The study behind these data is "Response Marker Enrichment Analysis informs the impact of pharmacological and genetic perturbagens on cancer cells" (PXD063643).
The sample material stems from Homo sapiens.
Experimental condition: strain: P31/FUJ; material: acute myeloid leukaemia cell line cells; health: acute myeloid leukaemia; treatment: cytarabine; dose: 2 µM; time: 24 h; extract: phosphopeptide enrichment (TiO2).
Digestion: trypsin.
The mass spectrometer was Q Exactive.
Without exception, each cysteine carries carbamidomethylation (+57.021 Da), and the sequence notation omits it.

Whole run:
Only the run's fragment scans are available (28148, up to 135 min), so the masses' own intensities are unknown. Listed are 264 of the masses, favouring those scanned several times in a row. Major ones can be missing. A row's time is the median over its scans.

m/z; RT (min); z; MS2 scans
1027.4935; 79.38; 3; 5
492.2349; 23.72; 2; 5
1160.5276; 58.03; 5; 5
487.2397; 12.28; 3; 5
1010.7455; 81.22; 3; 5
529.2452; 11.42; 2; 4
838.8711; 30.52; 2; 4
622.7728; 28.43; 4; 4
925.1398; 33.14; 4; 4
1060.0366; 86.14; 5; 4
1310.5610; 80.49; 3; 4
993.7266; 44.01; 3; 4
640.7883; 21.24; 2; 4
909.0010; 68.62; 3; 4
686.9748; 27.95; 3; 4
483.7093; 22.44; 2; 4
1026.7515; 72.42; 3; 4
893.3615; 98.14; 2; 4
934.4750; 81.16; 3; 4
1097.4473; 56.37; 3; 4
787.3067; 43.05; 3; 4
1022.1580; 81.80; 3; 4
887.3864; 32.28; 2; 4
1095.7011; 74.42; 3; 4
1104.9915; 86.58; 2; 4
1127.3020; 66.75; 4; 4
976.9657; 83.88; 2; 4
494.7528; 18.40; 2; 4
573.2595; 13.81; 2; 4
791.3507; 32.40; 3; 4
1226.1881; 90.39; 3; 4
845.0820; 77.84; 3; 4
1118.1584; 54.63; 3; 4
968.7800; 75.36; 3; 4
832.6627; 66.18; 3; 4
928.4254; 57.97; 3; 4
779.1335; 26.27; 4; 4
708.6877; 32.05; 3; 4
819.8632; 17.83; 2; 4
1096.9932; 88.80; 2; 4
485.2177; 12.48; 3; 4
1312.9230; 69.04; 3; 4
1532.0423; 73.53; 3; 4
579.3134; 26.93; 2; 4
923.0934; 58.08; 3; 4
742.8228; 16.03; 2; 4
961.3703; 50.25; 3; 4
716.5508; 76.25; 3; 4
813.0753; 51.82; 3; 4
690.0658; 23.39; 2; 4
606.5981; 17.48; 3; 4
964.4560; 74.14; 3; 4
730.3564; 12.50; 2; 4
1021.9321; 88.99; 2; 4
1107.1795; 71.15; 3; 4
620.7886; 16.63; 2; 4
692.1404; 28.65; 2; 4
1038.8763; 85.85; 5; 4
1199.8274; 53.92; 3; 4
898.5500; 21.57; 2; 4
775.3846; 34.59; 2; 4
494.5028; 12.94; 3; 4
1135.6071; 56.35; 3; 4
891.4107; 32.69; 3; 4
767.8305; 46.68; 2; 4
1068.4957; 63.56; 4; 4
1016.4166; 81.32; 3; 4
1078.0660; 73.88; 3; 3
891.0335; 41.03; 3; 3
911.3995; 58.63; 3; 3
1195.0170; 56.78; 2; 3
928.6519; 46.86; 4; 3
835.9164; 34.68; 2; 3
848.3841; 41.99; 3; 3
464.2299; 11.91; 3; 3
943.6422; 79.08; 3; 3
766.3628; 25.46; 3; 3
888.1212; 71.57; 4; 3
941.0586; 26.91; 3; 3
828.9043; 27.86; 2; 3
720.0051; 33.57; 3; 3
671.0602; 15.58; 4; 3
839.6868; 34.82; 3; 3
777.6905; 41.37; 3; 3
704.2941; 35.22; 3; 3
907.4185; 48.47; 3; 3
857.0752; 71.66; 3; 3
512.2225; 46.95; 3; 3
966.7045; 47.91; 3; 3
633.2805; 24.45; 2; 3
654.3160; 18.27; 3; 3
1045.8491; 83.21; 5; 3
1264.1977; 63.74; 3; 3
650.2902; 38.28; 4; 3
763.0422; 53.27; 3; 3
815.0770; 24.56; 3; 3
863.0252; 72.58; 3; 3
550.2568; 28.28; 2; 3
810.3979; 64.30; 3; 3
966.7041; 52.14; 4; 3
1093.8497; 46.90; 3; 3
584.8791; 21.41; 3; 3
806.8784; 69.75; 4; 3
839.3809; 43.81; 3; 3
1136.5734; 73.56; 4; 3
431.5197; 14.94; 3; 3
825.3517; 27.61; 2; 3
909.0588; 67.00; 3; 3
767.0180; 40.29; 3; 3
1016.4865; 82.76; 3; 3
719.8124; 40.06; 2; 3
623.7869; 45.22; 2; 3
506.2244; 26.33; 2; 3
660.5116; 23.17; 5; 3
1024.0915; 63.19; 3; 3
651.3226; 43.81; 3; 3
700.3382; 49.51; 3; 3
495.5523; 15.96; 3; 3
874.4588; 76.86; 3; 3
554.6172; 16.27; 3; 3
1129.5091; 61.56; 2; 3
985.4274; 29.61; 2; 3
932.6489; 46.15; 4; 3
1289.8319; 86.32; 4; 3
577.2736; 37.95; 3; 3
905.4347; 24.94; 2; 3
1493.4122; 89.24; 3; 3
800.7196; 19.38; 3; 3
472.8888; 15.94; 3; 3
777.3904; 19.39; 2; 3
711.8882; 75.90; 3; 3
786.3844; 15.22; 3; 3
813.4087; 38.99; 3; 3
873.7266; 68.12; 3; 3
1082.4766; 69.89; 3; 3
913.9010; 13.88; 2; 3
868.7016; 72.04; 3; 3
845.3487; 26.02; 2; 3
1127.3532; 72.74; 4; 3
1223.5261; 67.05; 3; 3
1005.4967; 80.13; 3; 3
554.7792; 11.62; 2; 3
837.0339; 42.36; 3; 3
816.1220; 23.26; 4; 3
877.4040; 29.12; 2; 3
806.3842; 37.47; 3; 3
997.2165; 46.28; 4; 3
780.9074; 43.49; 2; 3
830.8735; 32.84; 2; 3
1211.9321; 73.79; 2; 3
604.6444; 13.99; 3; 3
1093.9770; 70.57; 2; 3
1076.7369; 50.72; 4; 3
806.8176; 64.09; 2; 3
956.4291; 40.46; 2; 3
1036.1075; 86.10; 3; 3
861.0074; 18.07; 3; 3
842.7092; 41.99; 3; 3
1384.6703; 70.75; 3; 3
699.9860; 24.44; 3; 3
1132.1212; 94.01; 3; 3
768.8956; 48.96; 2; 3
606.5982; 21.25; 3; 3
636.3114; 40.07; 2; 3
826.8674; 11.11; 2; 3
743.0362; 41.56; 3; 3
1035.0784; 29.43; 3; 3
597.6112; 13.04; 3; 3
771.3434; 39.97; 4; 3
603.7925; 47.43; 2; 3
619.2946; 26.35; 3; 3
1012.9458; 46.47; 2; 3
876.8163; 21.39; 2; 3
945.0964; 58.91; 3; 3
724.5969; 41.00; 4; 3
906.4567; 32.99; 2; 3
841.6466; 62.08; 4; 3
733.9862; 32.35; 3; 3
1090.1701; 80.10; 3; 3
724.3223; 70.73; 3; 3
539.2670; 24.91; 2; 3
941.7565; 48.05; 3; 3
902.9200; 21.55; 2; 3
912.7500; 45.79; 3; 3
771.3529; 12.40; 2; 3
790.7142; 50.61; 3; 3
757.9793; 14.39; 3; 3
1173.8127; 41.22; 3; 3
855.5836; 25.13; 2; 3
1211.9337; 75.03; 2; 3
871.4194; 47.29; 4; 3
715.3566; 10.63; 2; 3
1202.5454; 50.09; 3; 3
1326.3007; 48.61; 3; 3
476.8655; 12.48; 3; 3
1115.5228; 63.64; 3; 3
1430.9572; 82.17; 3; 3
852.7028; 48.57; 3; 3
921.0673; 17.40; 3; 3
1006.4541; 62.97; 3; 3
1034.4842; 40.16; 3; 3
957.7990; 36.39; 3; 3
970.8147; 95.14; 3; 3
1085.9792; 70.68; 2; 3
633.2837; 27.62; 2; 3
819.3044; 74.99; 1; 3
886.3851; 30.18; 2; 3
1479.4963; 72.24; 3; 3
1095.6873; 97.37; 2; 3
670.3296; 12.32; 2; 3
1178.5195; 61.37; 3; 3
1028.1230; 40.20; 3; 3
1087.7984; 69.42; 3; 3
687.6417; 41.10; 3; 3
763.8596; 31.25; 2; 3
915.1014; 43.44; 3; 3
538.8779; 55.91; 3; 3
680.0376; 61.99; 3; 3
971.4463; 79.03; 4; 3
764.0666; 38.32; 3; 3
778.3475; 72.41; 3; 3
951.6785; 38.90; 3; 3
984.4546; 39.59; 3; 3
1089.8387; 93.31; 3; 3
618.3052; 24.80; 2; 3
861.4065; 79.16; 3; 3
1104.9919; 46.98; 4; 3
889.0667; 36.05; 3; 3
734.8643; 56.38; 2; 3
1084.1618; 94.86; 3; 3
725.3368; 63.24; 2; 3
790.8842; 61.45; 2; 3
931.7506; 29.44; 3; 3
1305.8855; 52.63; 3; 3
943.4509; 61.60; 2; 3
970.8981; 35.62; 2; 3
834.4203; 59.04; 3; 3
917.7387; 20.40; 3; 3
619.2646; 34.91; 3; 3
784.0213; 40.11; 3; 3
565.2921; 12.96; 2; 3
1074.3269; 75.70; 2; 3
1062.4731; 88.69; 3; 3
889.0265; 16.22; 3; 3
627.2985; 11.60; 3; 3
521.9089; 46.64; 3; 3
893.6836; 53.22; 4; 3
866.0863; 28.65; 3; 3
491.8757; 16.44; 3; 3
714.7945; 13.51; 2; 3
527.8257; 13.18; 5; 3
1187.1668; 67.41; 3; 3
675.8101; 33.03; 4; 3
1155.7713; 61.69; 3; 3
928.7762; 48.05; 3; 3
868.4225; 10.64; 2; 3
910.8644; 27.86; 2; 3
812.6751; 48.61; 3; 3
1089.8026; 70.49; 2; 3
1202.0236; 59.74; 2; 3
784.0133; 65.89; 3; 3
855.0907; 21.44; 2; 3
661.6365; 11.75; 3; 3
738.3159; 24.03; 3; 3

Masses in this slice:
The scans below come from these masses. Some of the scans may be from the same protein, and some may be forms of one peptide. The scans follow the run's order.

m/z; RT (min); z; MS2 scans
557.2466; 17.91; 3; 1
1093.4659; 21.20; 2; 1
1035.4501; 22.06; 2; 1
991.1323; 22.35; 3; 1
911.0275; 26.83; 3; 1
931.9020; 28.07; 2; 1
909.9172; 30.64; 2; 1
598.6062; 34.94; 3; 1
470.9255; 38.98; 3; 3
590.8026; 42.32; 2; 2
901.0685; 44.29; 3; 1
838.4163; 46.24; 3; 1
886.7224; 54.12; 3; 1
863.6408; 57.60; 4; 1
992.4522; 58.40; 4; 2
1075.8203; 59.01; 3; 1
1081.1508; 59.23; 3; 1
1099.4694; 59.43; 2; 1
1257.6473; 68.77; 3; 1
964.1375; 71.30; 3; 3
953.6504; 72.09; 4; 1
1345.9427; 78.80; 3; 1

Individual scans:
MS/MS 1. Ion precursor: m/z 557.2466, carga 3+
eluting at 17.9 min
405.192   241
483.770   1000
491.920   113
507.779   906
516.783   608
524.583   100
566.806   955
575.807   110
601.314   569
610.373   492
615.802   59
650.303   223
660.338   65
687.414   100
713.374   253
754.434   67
Match: GSKS[Phospho]PS[Phospho]PRPNMPVR
Match confidence: 0.90
Protein: 3'-5' RNA helicase YTHDC2 (YTHDC2, Q9H6S0)
Peak labels:
mz,ion
483.77,y8++
524.58,prec-H3PO4+++
566.81,y10-H3PO4++
615.80,y10++
650.30,y11-H3PO4++
713.37,y6

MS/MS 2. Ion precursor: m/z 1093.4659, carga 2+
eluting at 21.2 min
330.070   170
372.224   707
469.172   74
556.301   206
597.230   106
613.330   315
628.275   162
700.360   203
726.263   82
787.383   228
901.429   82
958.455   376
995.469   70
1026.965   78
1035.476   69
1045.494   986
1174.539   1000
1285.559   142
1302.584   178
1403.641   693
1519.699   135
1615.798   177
Match: LS[Phospho]VSSNDTQESGNSSGPSPGAK
Match confidence: 0.40
Not ruled out: LSVS[Phospho]SNDTQESGNSSGPSPGAK, probability 0.35; LSVSS[Phospho]NDTQESGNSSGPSPGAK, probability 0.25
The doubt is over which residue is modified.
Protein: Brefeldin A-inhibited guanine nucleotide-exchange protein 1 (ARFGEF1, Q9Y6D6)
Peak labels under the best match:
mz,ion
372.22,y4
556.30,y6
613.33,y7
700.36,y8
787.38,y9
901.43,y10
958.46,y11
1045.49,y12
1174.54,y13
1285.56,y14-NH3
1302.58,y14
1403.64,y15

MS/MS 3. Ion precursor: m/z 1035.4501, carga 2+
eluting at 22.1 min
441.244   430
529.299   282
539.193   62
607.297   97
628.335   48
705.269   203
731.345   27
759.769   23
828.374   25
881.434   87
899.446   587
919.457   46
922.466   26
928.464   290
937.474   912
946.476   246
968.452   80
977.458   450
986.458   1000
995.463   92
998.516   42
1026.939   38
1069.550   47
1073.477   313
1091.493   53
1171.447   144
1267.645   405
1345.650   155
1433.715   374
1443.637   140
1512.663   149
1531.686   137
Match: RS[Phospho]SQPS[Phospho]PTAVPASDSPPTK
Match confidence: 0.65
Not ruled out: RSS[Phospho]QPS[Phospho]PTAVPASDSPPTK, probability 0.25
The doubt is over which residue is modified.
Protein: MAP7 domain-containing protein 1 (MAP7D1, Q3KQU3)
Peak labels under the best match:
mz,ion
529.30,y5
539.19,b4
705.27,b6-H3PO4
731.35,y7
881.43,y9-H2O
899.45,y9
986.46,prec-H3PO4++
998.52,y10
1026.94,prec-NH3++
1069.55,y11
1073.48,b10-H3PO4
1171.45,b10
1267.65,y13
1433.72,y15-H3PO4
1443.64,b14-H3PO4
1531.69,y15

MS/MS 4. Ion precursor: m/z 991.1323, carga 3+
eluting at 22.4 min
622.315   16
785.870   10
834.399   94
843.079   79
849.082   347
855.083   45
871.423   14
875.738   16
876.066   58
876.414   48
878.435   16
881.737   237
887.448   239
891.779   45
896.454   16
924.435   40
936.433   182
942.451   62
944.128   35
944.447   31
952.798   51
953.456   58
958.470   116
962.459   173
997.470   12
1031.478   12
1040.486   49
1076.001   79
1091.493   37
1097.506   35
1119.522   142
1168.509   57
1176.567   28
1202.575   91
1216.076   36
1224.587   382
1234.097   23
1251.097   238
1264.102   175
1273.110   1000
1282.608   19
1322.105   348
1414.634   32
Match: AEKPPLSASS[Phospho]PQQRPPEPETGESAGTSR
Match confidence: 0.70
Not ruled out: AEKPPLSAS[Phospho]SPQQRPPEPETGESAGTSR, probability 0.20
The doubt is over which residue is modified.
Protein: TSC22 domain family protein 4 (TSC22D4, Q9Y3Q8)
Peak labels under the best match:
mz,ion
785.87,y15++
876.41,b16++
881.74,y25+++
924.44,y26+++
953.46,y18-H2O++
958.47,prec-H3PO4+++
962.46,y18++
1040.49,y20-H3PO4++
1076.00,y21-H3PO4++
1091.49,y11
1119.52,y22-H3PO4++
1168.51,y22++
1224.59,y24-H3PO4++
1273.11,y25-H3PO4++
1322.11,y25++
1414.63,y14

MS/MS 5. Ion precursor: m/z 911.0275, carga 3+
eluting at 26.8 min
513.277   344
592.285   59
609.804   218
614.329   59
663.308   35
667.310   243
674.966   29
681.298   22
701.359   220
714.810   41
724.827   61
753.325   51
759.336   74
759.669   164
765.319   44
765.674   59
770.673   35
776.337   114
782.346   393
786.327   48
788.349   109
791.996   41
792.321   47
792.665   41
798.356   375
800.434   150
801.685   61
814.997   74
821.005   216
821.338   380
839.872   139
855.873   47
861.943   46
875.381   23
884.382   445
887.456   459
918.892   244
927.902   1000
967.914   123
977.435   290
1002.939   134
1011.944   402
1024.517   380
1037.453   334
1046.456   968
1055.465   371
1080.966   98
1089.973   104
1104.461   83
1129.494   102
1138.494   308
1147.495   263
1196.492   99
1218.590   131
Match: ATS[Phospho]PSSS[Phospho]VSGDFDDGHHSVSTPGPSR
Match confidence: 0.75
Not ruled out: AT[Phospho]SPSSS[Phospho]VSGDFDDGHHSVSTPGPSR, probability 0.10; ATS[Phospho]PSS[Phospho]SVSGDFDDGHHSVSTPGPSR, probability 0.05
The doubt is over which residue is modified.
Protein: Protein polybromo-1 (PBRM1, Q86U86)
Peak labels under the best match:
mz,ion
513.28,y5
609.80,y12++
614.33,y6
667.31,y13++
701.36,y7
724.83,y14++
798.36,y15++
800.43,y8
855.87,y16++
875.38,y17-H2O++
884.38,y17++
887.46,y9
918.89,y18-H2O++
927.90,y18++
977.44,y19++
1011.94,y20-H3PO4++
1024.52,y10
1055.47,y21-H3PO4++
1104.46,y21++
1147.50,y23-H3PO4++
1196.49,y23++
1218.59,y12

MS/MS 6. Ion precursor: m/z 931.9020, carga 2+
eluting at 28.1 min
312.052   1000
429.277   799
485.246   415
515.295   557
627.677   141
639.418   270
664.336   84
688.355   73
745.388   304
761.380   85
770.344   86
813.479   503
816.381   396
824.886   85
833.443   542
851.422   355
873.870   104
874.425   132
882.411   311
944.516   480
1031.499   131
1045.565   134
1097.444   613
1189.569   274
Match: S[Phospho]ENEDYTMSSPLPGKK
Match confidence: 0.85
Not ruled out: something else, probability 0.15
Protein: Sister chromatid cohesion protein PDS5 homolog B (PDS5B, Q9NTI5)
Peak labels:
mz,ion
429.28,y4
639.42,y6
813.48,y8
944.52,y9
1045.57,y10

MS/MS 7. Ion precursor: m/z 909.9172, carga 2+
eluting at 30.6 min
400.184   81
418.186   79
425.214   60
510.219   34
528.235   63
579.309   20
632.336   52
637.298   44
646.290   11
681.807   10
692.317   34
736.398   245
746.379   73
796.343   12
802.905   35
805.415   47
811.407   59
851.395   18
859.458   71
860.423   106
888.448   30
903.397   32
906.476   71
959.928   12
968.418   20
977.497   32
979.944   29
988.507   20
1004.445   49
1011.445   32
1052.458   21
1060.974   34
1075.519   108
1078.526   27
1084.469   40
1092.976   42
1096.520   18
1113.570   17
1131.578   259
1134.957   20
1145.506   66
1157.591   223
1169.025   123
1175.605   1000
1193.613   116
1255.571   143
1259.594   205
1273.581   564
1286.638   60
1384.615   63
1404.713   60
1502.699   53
Match: TSQTQPTATS[Phospho]PLTSYR
Match confidence: 0.99
Protein: RAS protein activator like-3 (RASAL3, Q86YV0)
Peak labels:
mz,ion
400.18,b4-H2O
425.21,y3
528.24,b5-H2O
637.30,y11++
692.32,y12-H2O++
736.40,y6
805.42,y7-H3PO4
903.40,y7
906.48,y8-H3PO4
977.50,y9-H3PO4
1004.45,y8
1175.61,y11-H3PO4
1255.57,y11-H2O
1273.58,y11
1384.62,y12-NH3
1404.71,y13-H3PO4
1502.70,y13

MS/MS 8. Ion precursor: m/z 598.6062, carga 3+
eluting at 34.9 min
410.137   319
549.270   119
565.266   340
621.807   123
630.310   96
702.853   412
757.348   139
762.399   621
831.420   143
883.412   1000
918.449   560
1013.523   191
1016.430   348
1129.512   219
Match: AAMYDIISS[Phospho]PSKDSTK
Match confidence: 0.85
Not ruled out: something else, probability 0.15
Protein: Nipped-B-like protein (NIPBL, Q6KC79)
Peak labels:
mz,ion
410.14,internal-MYD
565.27,y10++
621.81,y11++
762.40,y7
831.42,y8-H3PO4
918.45,y9-H3PO4
1016.43,y9
1129.51,y10

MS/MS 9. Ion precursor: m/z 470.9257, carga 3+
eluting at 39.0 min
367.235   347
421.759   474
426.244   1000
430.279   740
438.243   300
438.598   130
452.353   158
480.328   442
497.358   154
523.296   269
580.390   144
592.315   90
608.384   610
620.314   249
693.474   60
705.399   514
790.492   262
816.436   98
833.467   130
Match: RPILQLS[Phospho]PPGPR
Match confidence: 0.90
Protein: Formin-binding protein 4 (FNBP4, Q8N3X1)
Peak labels:
mz,ion
426.24,y4
480.33,b4
523.30,y5
580.39,a5
592.32,y6-H3PO4
608.38,b5
705.40,y7-H3PO4
790.49,b7-H3PO4
833.47,y8-H3PO4

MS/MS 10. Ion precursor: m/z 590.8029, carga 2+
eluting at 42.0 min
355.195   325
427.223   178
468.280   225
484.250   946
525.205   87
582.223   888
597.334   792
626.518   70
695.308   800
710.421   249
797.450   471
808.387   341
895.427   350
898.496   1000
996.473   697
Match: AITSLLGGGS[Phospho]PK
Match confidence: 0.99
Protein: Nipped-B-like protein (NIPBL, Q6KC79)
Peak labels:
mz,ion
355.20,b4-H2O
427.22,y5-H3PO4
468.28,b5-H2O
484.25,y6-H3PO4
525.21,y5
582.22,y6
597.33,y7-H3PO4
695.31,y7
710.42,y8-H3PO4
797.45,y9-H3PO4
808.39,y8
895.43,y9
898.50,y10-H3PO4
996.47,y10

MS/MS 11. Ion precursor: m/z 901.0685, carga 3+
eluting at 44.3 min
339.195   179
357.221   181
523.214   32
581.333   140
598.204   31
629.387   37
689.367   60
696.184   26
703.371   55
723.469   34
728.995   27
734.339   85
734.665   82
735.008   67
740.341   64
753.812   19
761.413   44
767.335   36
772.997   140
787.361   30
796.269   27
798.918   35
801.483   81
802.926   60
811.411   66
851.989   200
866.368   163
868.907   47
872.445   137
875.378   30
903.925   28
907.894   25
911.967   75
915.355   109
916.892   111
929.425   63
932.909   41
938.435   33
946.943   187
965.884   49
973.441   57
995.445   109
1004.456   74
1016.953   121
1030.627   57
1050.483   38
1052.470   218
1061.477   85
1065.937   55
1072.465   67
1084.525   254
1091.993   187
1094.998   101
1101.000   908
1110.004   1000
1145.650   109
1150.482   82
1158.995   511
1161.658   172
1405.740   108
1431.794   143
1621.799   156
Match: VDGIPNDS[Phospho]SDSEMEDKTTANLAALK
Match confidence: 0.70
Not ruled out: VDGIPNDSS[Phospho]DSEMEDKTTANLAALK, probability 0.30
The doubt is over which residue is modified.
Protein: 3'-5' RNA helicase YTHDC2 (YTHDC2, Q9H6S0)
Peak labels under the best match:
mz,ion
629.39,y6
696.18,internal-PNDS[Phospho]SD
703.37,y13++
801.48,y8
811.41,y15++
868.91,y16++
903.93,y17-NH3++
946.94,y18-H3PO4++
1004.46,y19-H3PO4++
1030.63,y10
1061.48,y20-H3PO4++
1110.00,y21-H3PO4++
1145.65,y11
1150.48,b21++
1159.00,y21++
1405.74,y13
1621.80,y15

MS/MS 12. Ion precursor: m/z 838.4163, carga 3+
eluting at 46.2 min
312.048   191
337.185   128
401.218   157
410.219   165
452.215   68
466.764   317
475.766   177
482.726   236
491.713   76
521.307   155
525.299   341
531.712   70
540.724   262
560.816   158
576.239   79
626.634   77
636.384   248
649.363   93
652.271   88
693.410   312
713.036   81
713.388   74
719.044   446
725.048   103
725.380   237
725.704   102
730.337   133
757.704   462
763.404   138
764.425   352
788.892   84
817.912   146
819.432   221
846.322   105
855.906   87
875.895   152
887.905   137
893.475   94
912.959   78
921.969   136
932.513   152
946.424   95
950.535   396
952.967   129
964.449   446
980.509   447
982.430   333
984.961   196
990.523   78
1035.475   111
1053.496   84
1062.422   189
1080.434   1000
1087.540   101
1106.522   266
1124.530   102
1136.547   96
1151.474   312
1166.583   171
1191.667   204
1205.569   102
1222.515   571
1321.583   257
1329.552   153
Match: ELPPAAAIGATSLVAAPHSSSSS[Phospho]PSK
Match confidence: 0.40
Not ruled out: ELPPAAAIGATSLVAAPHSSSS[Phospho]SPSK, probability 0.15; ELPPAAAIGATSLVAAPHSSS[Phospho]SSPSK, probability 0.10; ELPPAAAIGATSLVAAPHSS[Phospho]SSSPSK, probability 0.10; something else, probability 0.25
The doubt is over which residue is modified.
Protein: GTPase-activating protein and VPS9 domain-containing protein 1 (GAPVD1, Q14C86), if the peptide is right
Peak labels under the best match:
mz,ion
337.19,internal-PPAA
521.31,internal-PPAAAI
531.71,y10-H2O++
540.72,y10++
576.24,y11++
757.70,y24+++
846.32,y8
875.90,y18++
1053.50,y11-H3PO4
1062.42,y10-H2O
1080.43,y10
1087.54,y23++
1124.53,y12-H3PO4
1151.47,y11
1222.52,y12
1321.58,y13

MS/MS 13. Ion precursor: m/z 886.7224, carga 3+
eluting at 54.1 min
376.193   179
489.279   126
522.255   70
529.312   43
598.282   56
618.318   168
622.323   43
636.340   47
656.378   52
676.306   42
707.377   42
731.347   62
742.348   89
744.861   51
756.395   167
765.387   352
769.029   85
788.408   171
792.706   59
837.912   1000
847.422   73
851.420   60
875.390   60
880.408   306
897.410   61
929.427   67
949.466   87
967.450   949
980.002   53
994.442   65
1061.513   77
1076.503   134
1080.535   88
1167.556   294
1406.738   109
Match: GPVPGDLSQTS[Phospho]EDQSLSDFEISNR
Match confidence: 0.50
Not ruled out: GPVPGDLSQT[Phospho]SEDQSLSDFEISNR, probability 0.25; GPVPGDLS[Phospho]QTSEDQSLSDFEISNR, probability 0.10; something else, probability 0.15
The doubt is over which residue is modified.
Protein: Sorting nexin-29 (SNX29, Q8TEQ0)
Peak labels under the best match:
mz,ion
376.19,y3
489.28,y4
598.28,internal-PGDLSQ
618.32,y5
636.34,b7
765.39,y6
851.42,b9
880.41,y7
967.45,y8
1080.54,y9
1167.56,y10

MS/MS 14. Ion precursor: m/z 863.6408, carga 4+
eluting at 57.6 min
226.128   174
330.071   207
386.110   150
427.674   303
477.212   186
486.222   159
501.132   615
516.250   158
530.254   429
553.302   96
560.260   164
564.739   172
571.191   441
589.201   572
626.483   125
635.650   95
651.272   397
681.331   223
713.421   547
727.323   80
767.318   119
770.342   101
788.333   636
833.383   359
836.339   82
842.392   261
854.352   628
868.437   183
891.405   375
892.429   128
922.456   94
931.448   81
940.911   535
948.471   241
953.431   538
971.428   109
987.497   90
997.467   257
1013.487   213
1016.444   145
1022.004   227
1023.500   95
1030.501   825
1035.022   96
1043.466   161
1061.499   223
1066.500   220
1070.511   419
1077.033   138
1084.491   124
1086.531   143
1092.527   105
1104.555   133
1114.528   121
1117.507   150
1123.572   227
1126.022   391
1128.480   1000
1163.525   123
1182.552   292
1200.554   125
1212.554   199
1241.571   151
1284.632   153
Match: QCNDAPVSVLQEDIVGSLKST[Phospho]PENHPET[Phospho]PK at M+2
Match confidence: 0.45
Not ruled out: QCNDAPVSVLQEDIVGS[Phospho]LKSTPENHPET[Phospho]PK at M+2, probability 0.25; QCNDAPVSVLQEDIVGSLKS[Phospho]TPENHPET[Phospho]PK at M+2, probability 0.20
The doubt is over which residue is modified.
Protein: Nipped-B-like protein (NIPBL, Q6KC79)
Peak labels under the best match:
mz,ion
386.11,b3-NH3
486.22,internal-LQED
501.13,b4-NH3
553.30,y5-H3PO4
564.74,y9++
571.19,b5-H2O
589.20,b5
651.27,y5
767.32,b7-H2O
788.33,y6
842.39,y15-H3PO4++
854.35,b8-H2O
940.91,y16++
948.47,y17-H3PO4++
953.43,b9-H2O
971.43,b9
997.47,y17++
1030.50,y9-H3PO4
1066.50,b10-H2O
1070.51,y19-H3PO4++
1084.49,b10
1128.48,y9
1212.55,b11

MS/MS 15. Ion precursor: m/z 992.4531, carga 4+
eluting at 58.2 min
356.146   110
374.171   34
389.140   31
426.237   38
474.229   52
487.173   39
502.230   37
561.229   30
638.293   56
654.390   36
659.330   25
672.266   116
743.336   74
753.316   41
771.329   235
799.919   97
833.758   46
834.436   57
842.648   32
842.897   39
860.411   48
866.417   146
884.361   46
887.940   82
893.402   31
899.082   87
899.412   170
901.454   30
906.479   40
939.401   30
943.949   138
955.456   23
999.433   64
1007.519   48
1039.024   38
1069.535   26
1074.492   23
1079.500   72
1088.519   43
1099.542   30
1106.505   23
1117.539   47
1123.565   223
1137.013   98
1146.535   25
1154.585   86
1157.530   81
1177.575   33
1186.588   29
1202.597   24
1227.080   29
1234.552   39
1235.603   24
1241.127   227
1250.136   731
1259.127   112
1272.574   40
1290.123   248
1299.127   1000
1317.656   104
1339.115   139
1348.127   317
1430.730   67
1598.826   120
Match: MELGAPEEMGQVPPLDS[Phospho]RPSS[Phospho]PALYFTHDASLVHK
Match confidence: 0.50
Not ruled out: MELGAPEEMGQVPPLDSRPS[Phospho]S[Phospho]PALYFTHDASLVHK, probability 0.35; something else, probability 0.15
The doubt is over which residue is modified.
Protein: TSC22 domain family protein 4 (TSC22D4, Q9Y3Q8)
Peak labels under the best match:
mz,ion
356.15,internal-PEE
374.17,b3
502.23,b5
654.39,y6
659.33,y11++
672.27,internal-PEEMGQ
799.92,y14++
834.44,y15-H3PO4++
899.08,y23+++
899.41,y23+++ iso1
906.48,y8
1007.52,y9
1137.01,y19++
1154.59,y10
1272.57,b12
1299.13,y23-H3PO4++
1317.66,y11
1339.12,y23-H2O++
1348.13,y23++
1430.73,y12
1598.83,y14

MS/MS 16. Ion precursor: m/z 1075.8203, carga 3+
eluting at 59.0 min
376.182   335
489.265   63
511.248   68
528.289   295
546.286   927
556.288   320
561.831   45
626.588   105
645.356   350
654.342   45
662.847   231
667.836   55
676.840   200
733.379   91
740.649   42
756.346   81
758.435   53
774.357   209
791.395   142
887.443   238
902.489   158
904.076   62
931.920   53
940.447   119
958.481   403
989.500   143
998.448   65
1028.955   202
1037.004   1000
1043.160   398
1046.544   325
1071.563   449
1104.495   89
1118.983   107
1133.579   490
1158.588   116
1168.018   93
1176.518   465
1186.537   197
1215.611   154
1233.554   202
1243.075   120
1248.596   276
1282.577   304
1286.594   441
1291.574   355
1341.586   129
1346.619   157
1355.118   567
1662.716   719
Match: FSLAHSMLAISGHLDS[Phospho]DDDSGSGSLVGIDNK
Match confidence: 0.98
Protein: TSC22 domain family protein 4 (TSC22D4, Q9Y3Q8)
Peak labels:
mz,ion
376.18,y3
489.27,y4
528.29,a5
546.29,y5
556.29,b5
645.36,y6
667.84,b13-H2O++
676.84,b13++
733.38,b14++
756.35,b7-H2O
758.44,y7
774.36,b7
887.44,b8
902.49,y9
931.92,b17++
940.45,b18-H3PO4++
958.48,b9
1028.96,y21-H3PO4++
1043.16,prec-H3PO4+++
1046.54,y11
1071.56,b10
1133.58,y12
1158.59,b11
1215.61,b12
1243.08,y25-H3PO4++
1248.60,y13
1286.59,y26-H3PO4++
1291.57,b26-H3PO4++
1346.62,y14-NH3
1355.12,y27-H3PO4++
1662.72,y17-H3PO4

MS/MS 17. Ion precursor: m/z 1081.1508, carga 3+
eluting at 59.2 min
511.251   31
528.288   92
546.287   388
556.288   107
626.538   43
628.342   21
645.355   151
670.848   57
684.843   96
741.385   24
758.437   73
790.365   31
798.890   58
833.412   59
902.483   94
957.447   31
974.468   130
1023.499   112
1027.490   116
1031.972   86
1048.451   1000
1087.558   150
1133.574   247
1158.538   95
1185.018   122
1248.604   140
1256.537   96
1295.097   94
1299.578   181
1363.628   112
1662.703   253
Relative to scan 16, the neutral mass is about 15.99 Da heavier. Recurring here: that scan's b5, y5, y6, y7, y9, y12 and y13. Moved by the same mass, divided by the ion's charge: scan 16's b7 to 790.37, b9 to 974.47, b10 to 1087.56, b13++ to 684.84, b14++ to 741.39.
Match: FSLAHSM[Oxidation]LAISGHLDS[Phospho]DDDSGSGSLVGIDNK
Match confidence: 0.98
Protein: TSC22 domain family protein 4 (TSC22D4, Q9Y3Q8)
Peak labels:
mz,ion
528.29,y5-H2O
546.29,y5
556.29,b5
645.36,y6
684.84,b13++
741.39,b14++
758.44,y7
790.37,b7
798.89,b15++
833.41,b16-H3PO4++
902.48,y9
974.47,b9
1087.56,b10
1133.57,y12
1248.60,y13
1299.58,b26-H3PO4++
1363.63,y14
1662.70,y17-H3PO4

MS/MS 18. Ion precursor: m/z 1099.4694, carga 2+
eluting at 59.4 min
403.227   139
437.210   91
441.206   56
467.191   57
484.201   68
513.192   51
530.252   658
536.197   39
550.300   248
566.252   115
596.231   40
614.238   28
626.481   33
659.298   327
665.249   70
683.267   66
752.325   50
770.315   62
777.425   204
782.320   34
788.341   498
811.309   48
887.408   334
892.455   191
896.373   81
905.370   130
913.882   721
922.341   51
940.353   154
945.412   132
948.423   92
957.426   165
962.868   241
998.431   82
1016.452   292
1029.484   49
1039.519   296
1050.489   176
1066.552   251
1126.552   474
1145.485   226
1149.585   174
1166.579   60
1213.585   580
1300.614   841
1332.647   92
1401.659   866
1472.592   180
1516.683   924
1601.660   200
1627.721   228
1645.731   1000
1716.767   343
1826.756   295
Match: VSS[Phospho]QAEDTSSSFDNLFIDR
Match confidence: 0.85
Not ruled out: VS[Phospho]SQAEDTSSSFDNLFIDR, probability 0.10
The doubt is over which residue is modified.
Protein: DNA-directed RNA polymerase II subunit GRINL1A (POLR2M, P0CAP2)
Peak labels under the best match:
mz,ion
403.23,y3
550.30,y4
777.43,y6
892.46,y7
957.43,y17-H3PO4++
1039.52,y8
1050.49,prec-H3PO4++
1126.55,y9
1213.59,y10
1300.61,y11
1401.66,y12
1516.68,y13
1627.72,y14-H2O
1645.73,y14
1716.77,y15

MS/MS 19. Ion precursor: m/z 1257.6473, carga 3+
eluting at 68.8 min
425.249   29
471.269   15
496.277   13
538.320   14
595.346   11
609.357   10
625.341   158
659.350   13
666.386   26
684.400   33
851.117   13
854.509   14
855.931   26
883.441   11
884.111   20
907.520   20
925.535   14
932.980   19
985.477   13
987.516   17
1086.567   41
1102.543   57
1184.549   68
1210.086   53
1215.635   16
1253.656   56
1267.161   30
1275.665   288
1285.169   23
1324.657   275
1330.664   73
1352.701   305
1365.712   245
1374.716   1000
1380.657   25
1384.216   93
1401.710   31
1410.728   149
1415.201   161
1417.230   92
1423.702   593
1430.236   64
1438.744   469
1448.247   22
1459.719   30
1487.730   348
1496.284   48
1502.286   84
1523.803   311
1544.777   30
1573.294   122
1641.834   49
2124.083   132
Match: LELASLGLGAPTPPSGLSQGPTSWLRPPPTS[Phospho]PGPQAR
Match confidence: 0.80
Not ruled out: LELASLGLGAPTPPSGLSQGPTSWLRPPPT[Phospho]SPGPQAR, probability 0.10
The doubt is over which residue is modified.
Protein: TSC22 domain family protein 4 (TSC22D4, Q9Y3Q8)
Peak labels under the best match:
mz,ion
471.27,y4
496.28,b5-H2O
609.36,b6-H2O
625.34,y6
666.39,b7-H2O
684.40,b7
854.51,b9
907.52,b10-H2O
925.54,b10
1086.57,y11-H3PO4
1184.55,y11
1275.67,y25-H3PO4++
1285.17,b26-H2O++
1324.66,y25++
1374.72,y27-H3PO4++
1415.20,y27-NH3++
1423.70,y27++
1438.74,y29-H3PO4++
1487.73,y29++
1523.80,y31-H3PO4++
1641.83,b33-H2O++

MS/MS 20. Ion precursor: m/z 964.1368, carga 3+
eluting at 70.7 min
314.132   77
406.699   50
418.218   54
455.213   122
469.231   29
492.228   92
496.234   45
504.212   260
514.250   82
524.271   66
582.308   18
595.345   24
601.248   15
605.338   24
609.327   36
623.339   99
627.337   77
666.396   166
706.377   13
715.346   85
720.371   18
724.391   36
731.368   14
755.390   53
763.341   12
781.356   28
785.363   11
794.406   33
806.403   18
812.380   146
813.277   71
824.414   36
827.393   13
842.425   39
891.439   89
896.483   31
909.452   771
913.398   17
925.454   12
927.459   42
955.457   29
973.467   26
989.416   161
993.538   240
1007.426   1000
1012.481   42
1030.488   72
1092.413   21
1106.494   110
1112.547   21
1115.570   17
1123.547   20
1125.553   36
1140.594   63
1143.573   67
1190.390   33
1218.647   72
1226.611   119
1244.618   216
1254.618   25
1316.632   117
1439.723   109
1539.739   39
Match: EAEALLQSMGLTPESPIVFSEYWVPP
Match confidence: 0.90
Protein: Cytoplasmic dynein 1 intermediate chain 2 (DYNC1I2, Q13409)
Peak labels:
mz,ion
514.25,b5
609.33,b6-H2O
627.34,b6
755.39,b7
824.41,b8-H2O
842.43,b8
955.46,b9-H2O
973.47,b9
1012.48,b10-H2O
1030.49,b10
1115.57,a11
1123.55,y9
1125.55,b11-H2O
1143.57,b11
1226.61,b12-H2O
1244.62,b12
1539.74,b15-H2O

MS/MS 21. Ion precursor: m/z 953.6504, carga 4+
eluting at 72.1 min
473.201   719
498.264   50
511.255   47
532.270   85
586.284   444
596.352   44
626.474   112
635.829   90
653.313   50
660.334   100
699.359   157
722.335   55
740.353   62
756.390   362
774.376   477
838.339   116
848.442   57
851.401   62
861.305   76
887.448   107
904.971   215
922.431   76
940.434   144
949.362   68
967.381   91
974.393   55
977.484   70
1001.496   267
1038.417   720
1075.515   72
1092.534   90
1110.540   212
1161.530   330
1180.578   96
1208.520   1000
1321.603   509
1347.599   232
Match: TQEDEEEISTS[Phospho]PGVSEFVSDAFDACNLNQEDLR
Match confidence: 0.50
Not ruled out: TQEDEEEIS[Phospho]TSPGVSEFVSDAFDACNLNQEDLR, probability 0.10; TQEDEEEISTSPGVS[Phospho]EFVSDAFDACNLNQEDLR, probability 0.10; TQEDEEEISTSPGVSEFVS[Phospho]DAFDACNLNQEDLR, probability 0.10; something else, probability 0.20
The doubt is over which residue is modified.
Protein: Synapse-associated protein 1 (SYAP1, Q96A49), if the peptide is right
Peak labels under the best match:
mz,ion
532.27,y4
660.33,y5
774.38,y6
861.31,b7
887.45,y7
974.39,b8
1001.50,y8
1161.53,y9
1347.60,y11

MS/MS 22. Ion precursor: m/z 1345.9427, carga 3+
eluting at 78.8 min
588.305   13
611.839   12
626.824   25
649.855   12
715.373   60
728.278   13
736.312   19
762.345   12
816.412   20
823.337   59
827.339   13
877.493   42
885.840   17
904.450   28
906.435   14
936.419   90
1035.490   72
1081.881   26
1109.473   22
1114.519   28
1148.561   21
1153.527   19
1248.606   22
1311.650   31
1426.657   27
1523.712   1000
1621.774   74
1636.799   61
Match: DDPNTNAVATEETRSES[Phospho]ELLFLPDYLVLSNCETGR
Match confidence: 0.35
Not ruled out: DDPNTNAVATEETRS[Phospho]ESELLFLPDYLVLSNCETGR, probability 0.25; DDPNTNAVAT[Phospho]EETRSESELLFLPDYLVLSNCETGR, probability 0.15; DDPNTNAVATEET[Phospho]RSESELLFLPDYLVLSNCETGR, probability 0.15
The doubt is over which residue is modified.
Protein: GRB2-associated-binding protein 3 (GAB3, Q8WWW8)
Peak labels under the best match:
mz,ion
588.31,internal-PDYLV
728.28,b7
736.31,y6
823.34,y7
827.34,b8
936.42,y8
1035.49,y9
1148.56,y10
1153.53,y19++
1311.65,y11
1426.66,y12
1523.71,y13
1636.80,y14

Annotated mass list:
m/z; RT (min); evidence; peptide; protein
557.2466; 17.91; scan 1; GSKS[Phospho]PS[Phospho]PRPNMPVR; YTHDC2
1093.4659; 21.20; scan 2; LS[Phospho]VSSNDTQESGNSSGPSPGAK (site uncertain); ARFGEF1
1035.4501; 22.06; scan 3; RS[Phospho]SQPS[Phospho]PTAVPASDSPPTK (site uncertain); MAP7D1
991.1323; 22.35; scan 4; AEKPPLSASS[Phospho]PQQRPPEPETGESAGTSR (site uncertain); TSC22D4
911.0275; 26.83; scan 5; ATS[Phospho]PSSS[Phospho]VSGDFDDGHHSVSTPGPSR (site uncertain); PBRM1
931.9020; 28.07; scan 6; S[Phospho]ENEDYTMSSPLPGKK; PDS5B
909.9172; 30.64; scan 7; TSQTQPTATS[Phospho]PLTSYR; RASAL3
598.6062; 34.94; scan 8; AAMYDIISS[Phospho]PSKDSTK; NIPBL
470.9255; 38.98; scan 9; RPILQLS[Phospho]PPGPR; FNBP4
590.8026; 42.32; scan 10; AITSLLGGGS[Phospho]PK; NIPBL
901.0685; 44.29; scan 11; VDGIPNDS[Phospho]SDSEMEDKTTANLAALK (site uncertain); YTHDC2
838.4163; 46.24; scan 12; ELPPAAAIGATSLVAAPHSSSSS[Phospho]PSK (only a guess); GAPVD1, if the peptide is right
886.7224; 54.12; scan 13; GPVPGDLSQTS[Phospho]EDQSLSDFEISNR (site uncertain); SNX29
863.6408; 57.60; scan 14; QCNDAPVSVLQEDIVGSLKST[Phospho]PENHPET[Phospho]PK at M+2 (site uncertain); NIPBL
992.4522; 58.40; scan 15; MELGAPEEMGQVPPLDS[Phospho]RPSS[Phospho]PALYFTHDASLVHK (site uncertain); TSC22D4
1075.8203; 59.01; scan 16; FSLAHSMLAISGHLDS[Phospho]DDDSGSGSLVGIDNK; TSC22D4
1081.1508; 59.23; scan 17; FSLAHSM[Oxidation]LAISGHLDS[Phospho]DDDSGSGSLVGIDNK; TSC22D4
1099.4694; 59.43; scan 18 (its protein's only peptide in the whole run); VSS[Phospho]QAEDTSSSFDNLFIDR (site uncertain); POLR2M (rests on one peptide)
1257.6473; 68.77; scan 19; LELASLGLGAPTPPSGLSQGPTSWLRPPPTS[Phospho]PGPQAR (site uncertain); TSC22D4
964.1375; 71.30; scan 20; EAEALLQSMGLTPESPIVFSEYWVPP; DYNC1I2
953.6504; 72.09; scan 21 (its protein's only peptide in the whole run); TQEDEEEISTS[Phospho]PGVSEFVSDAFDACNLNQEDLR (uncertain); SYAP1, if the peptide is right (rests on one peptide)
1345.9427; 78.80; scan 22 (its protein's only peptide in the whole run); DDPNTNAVATEETRSES[Phospho]ELLFLPDYLVLSNCETGR (site uncertain); GAB3 (rests on one peptide)

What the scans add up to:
- Scans 1 and 11: 2 peptides of 3'-5' RNA helicase YTHDC2 (YTHDC2, Q9H6S0). These scans cover residues 1082-1106 and 1276-1289 of its 1430 residues.
- Scans 4, 15, 16, 17 and 19: 4 peptides of TSC22 domain family protein 4 (TSC22D4, Q9Y3Q8). These scans cover residues 128-164, 181-208, 244-278 and 291-321 of its 395 residues.
- Scans 8, 10 and 14: 3 peptides of Nipped-B-like protein (NIPBL, Q6KC79). These scans cover residues 342-357, 572-601 and 2649-2660 of its 2804 residues.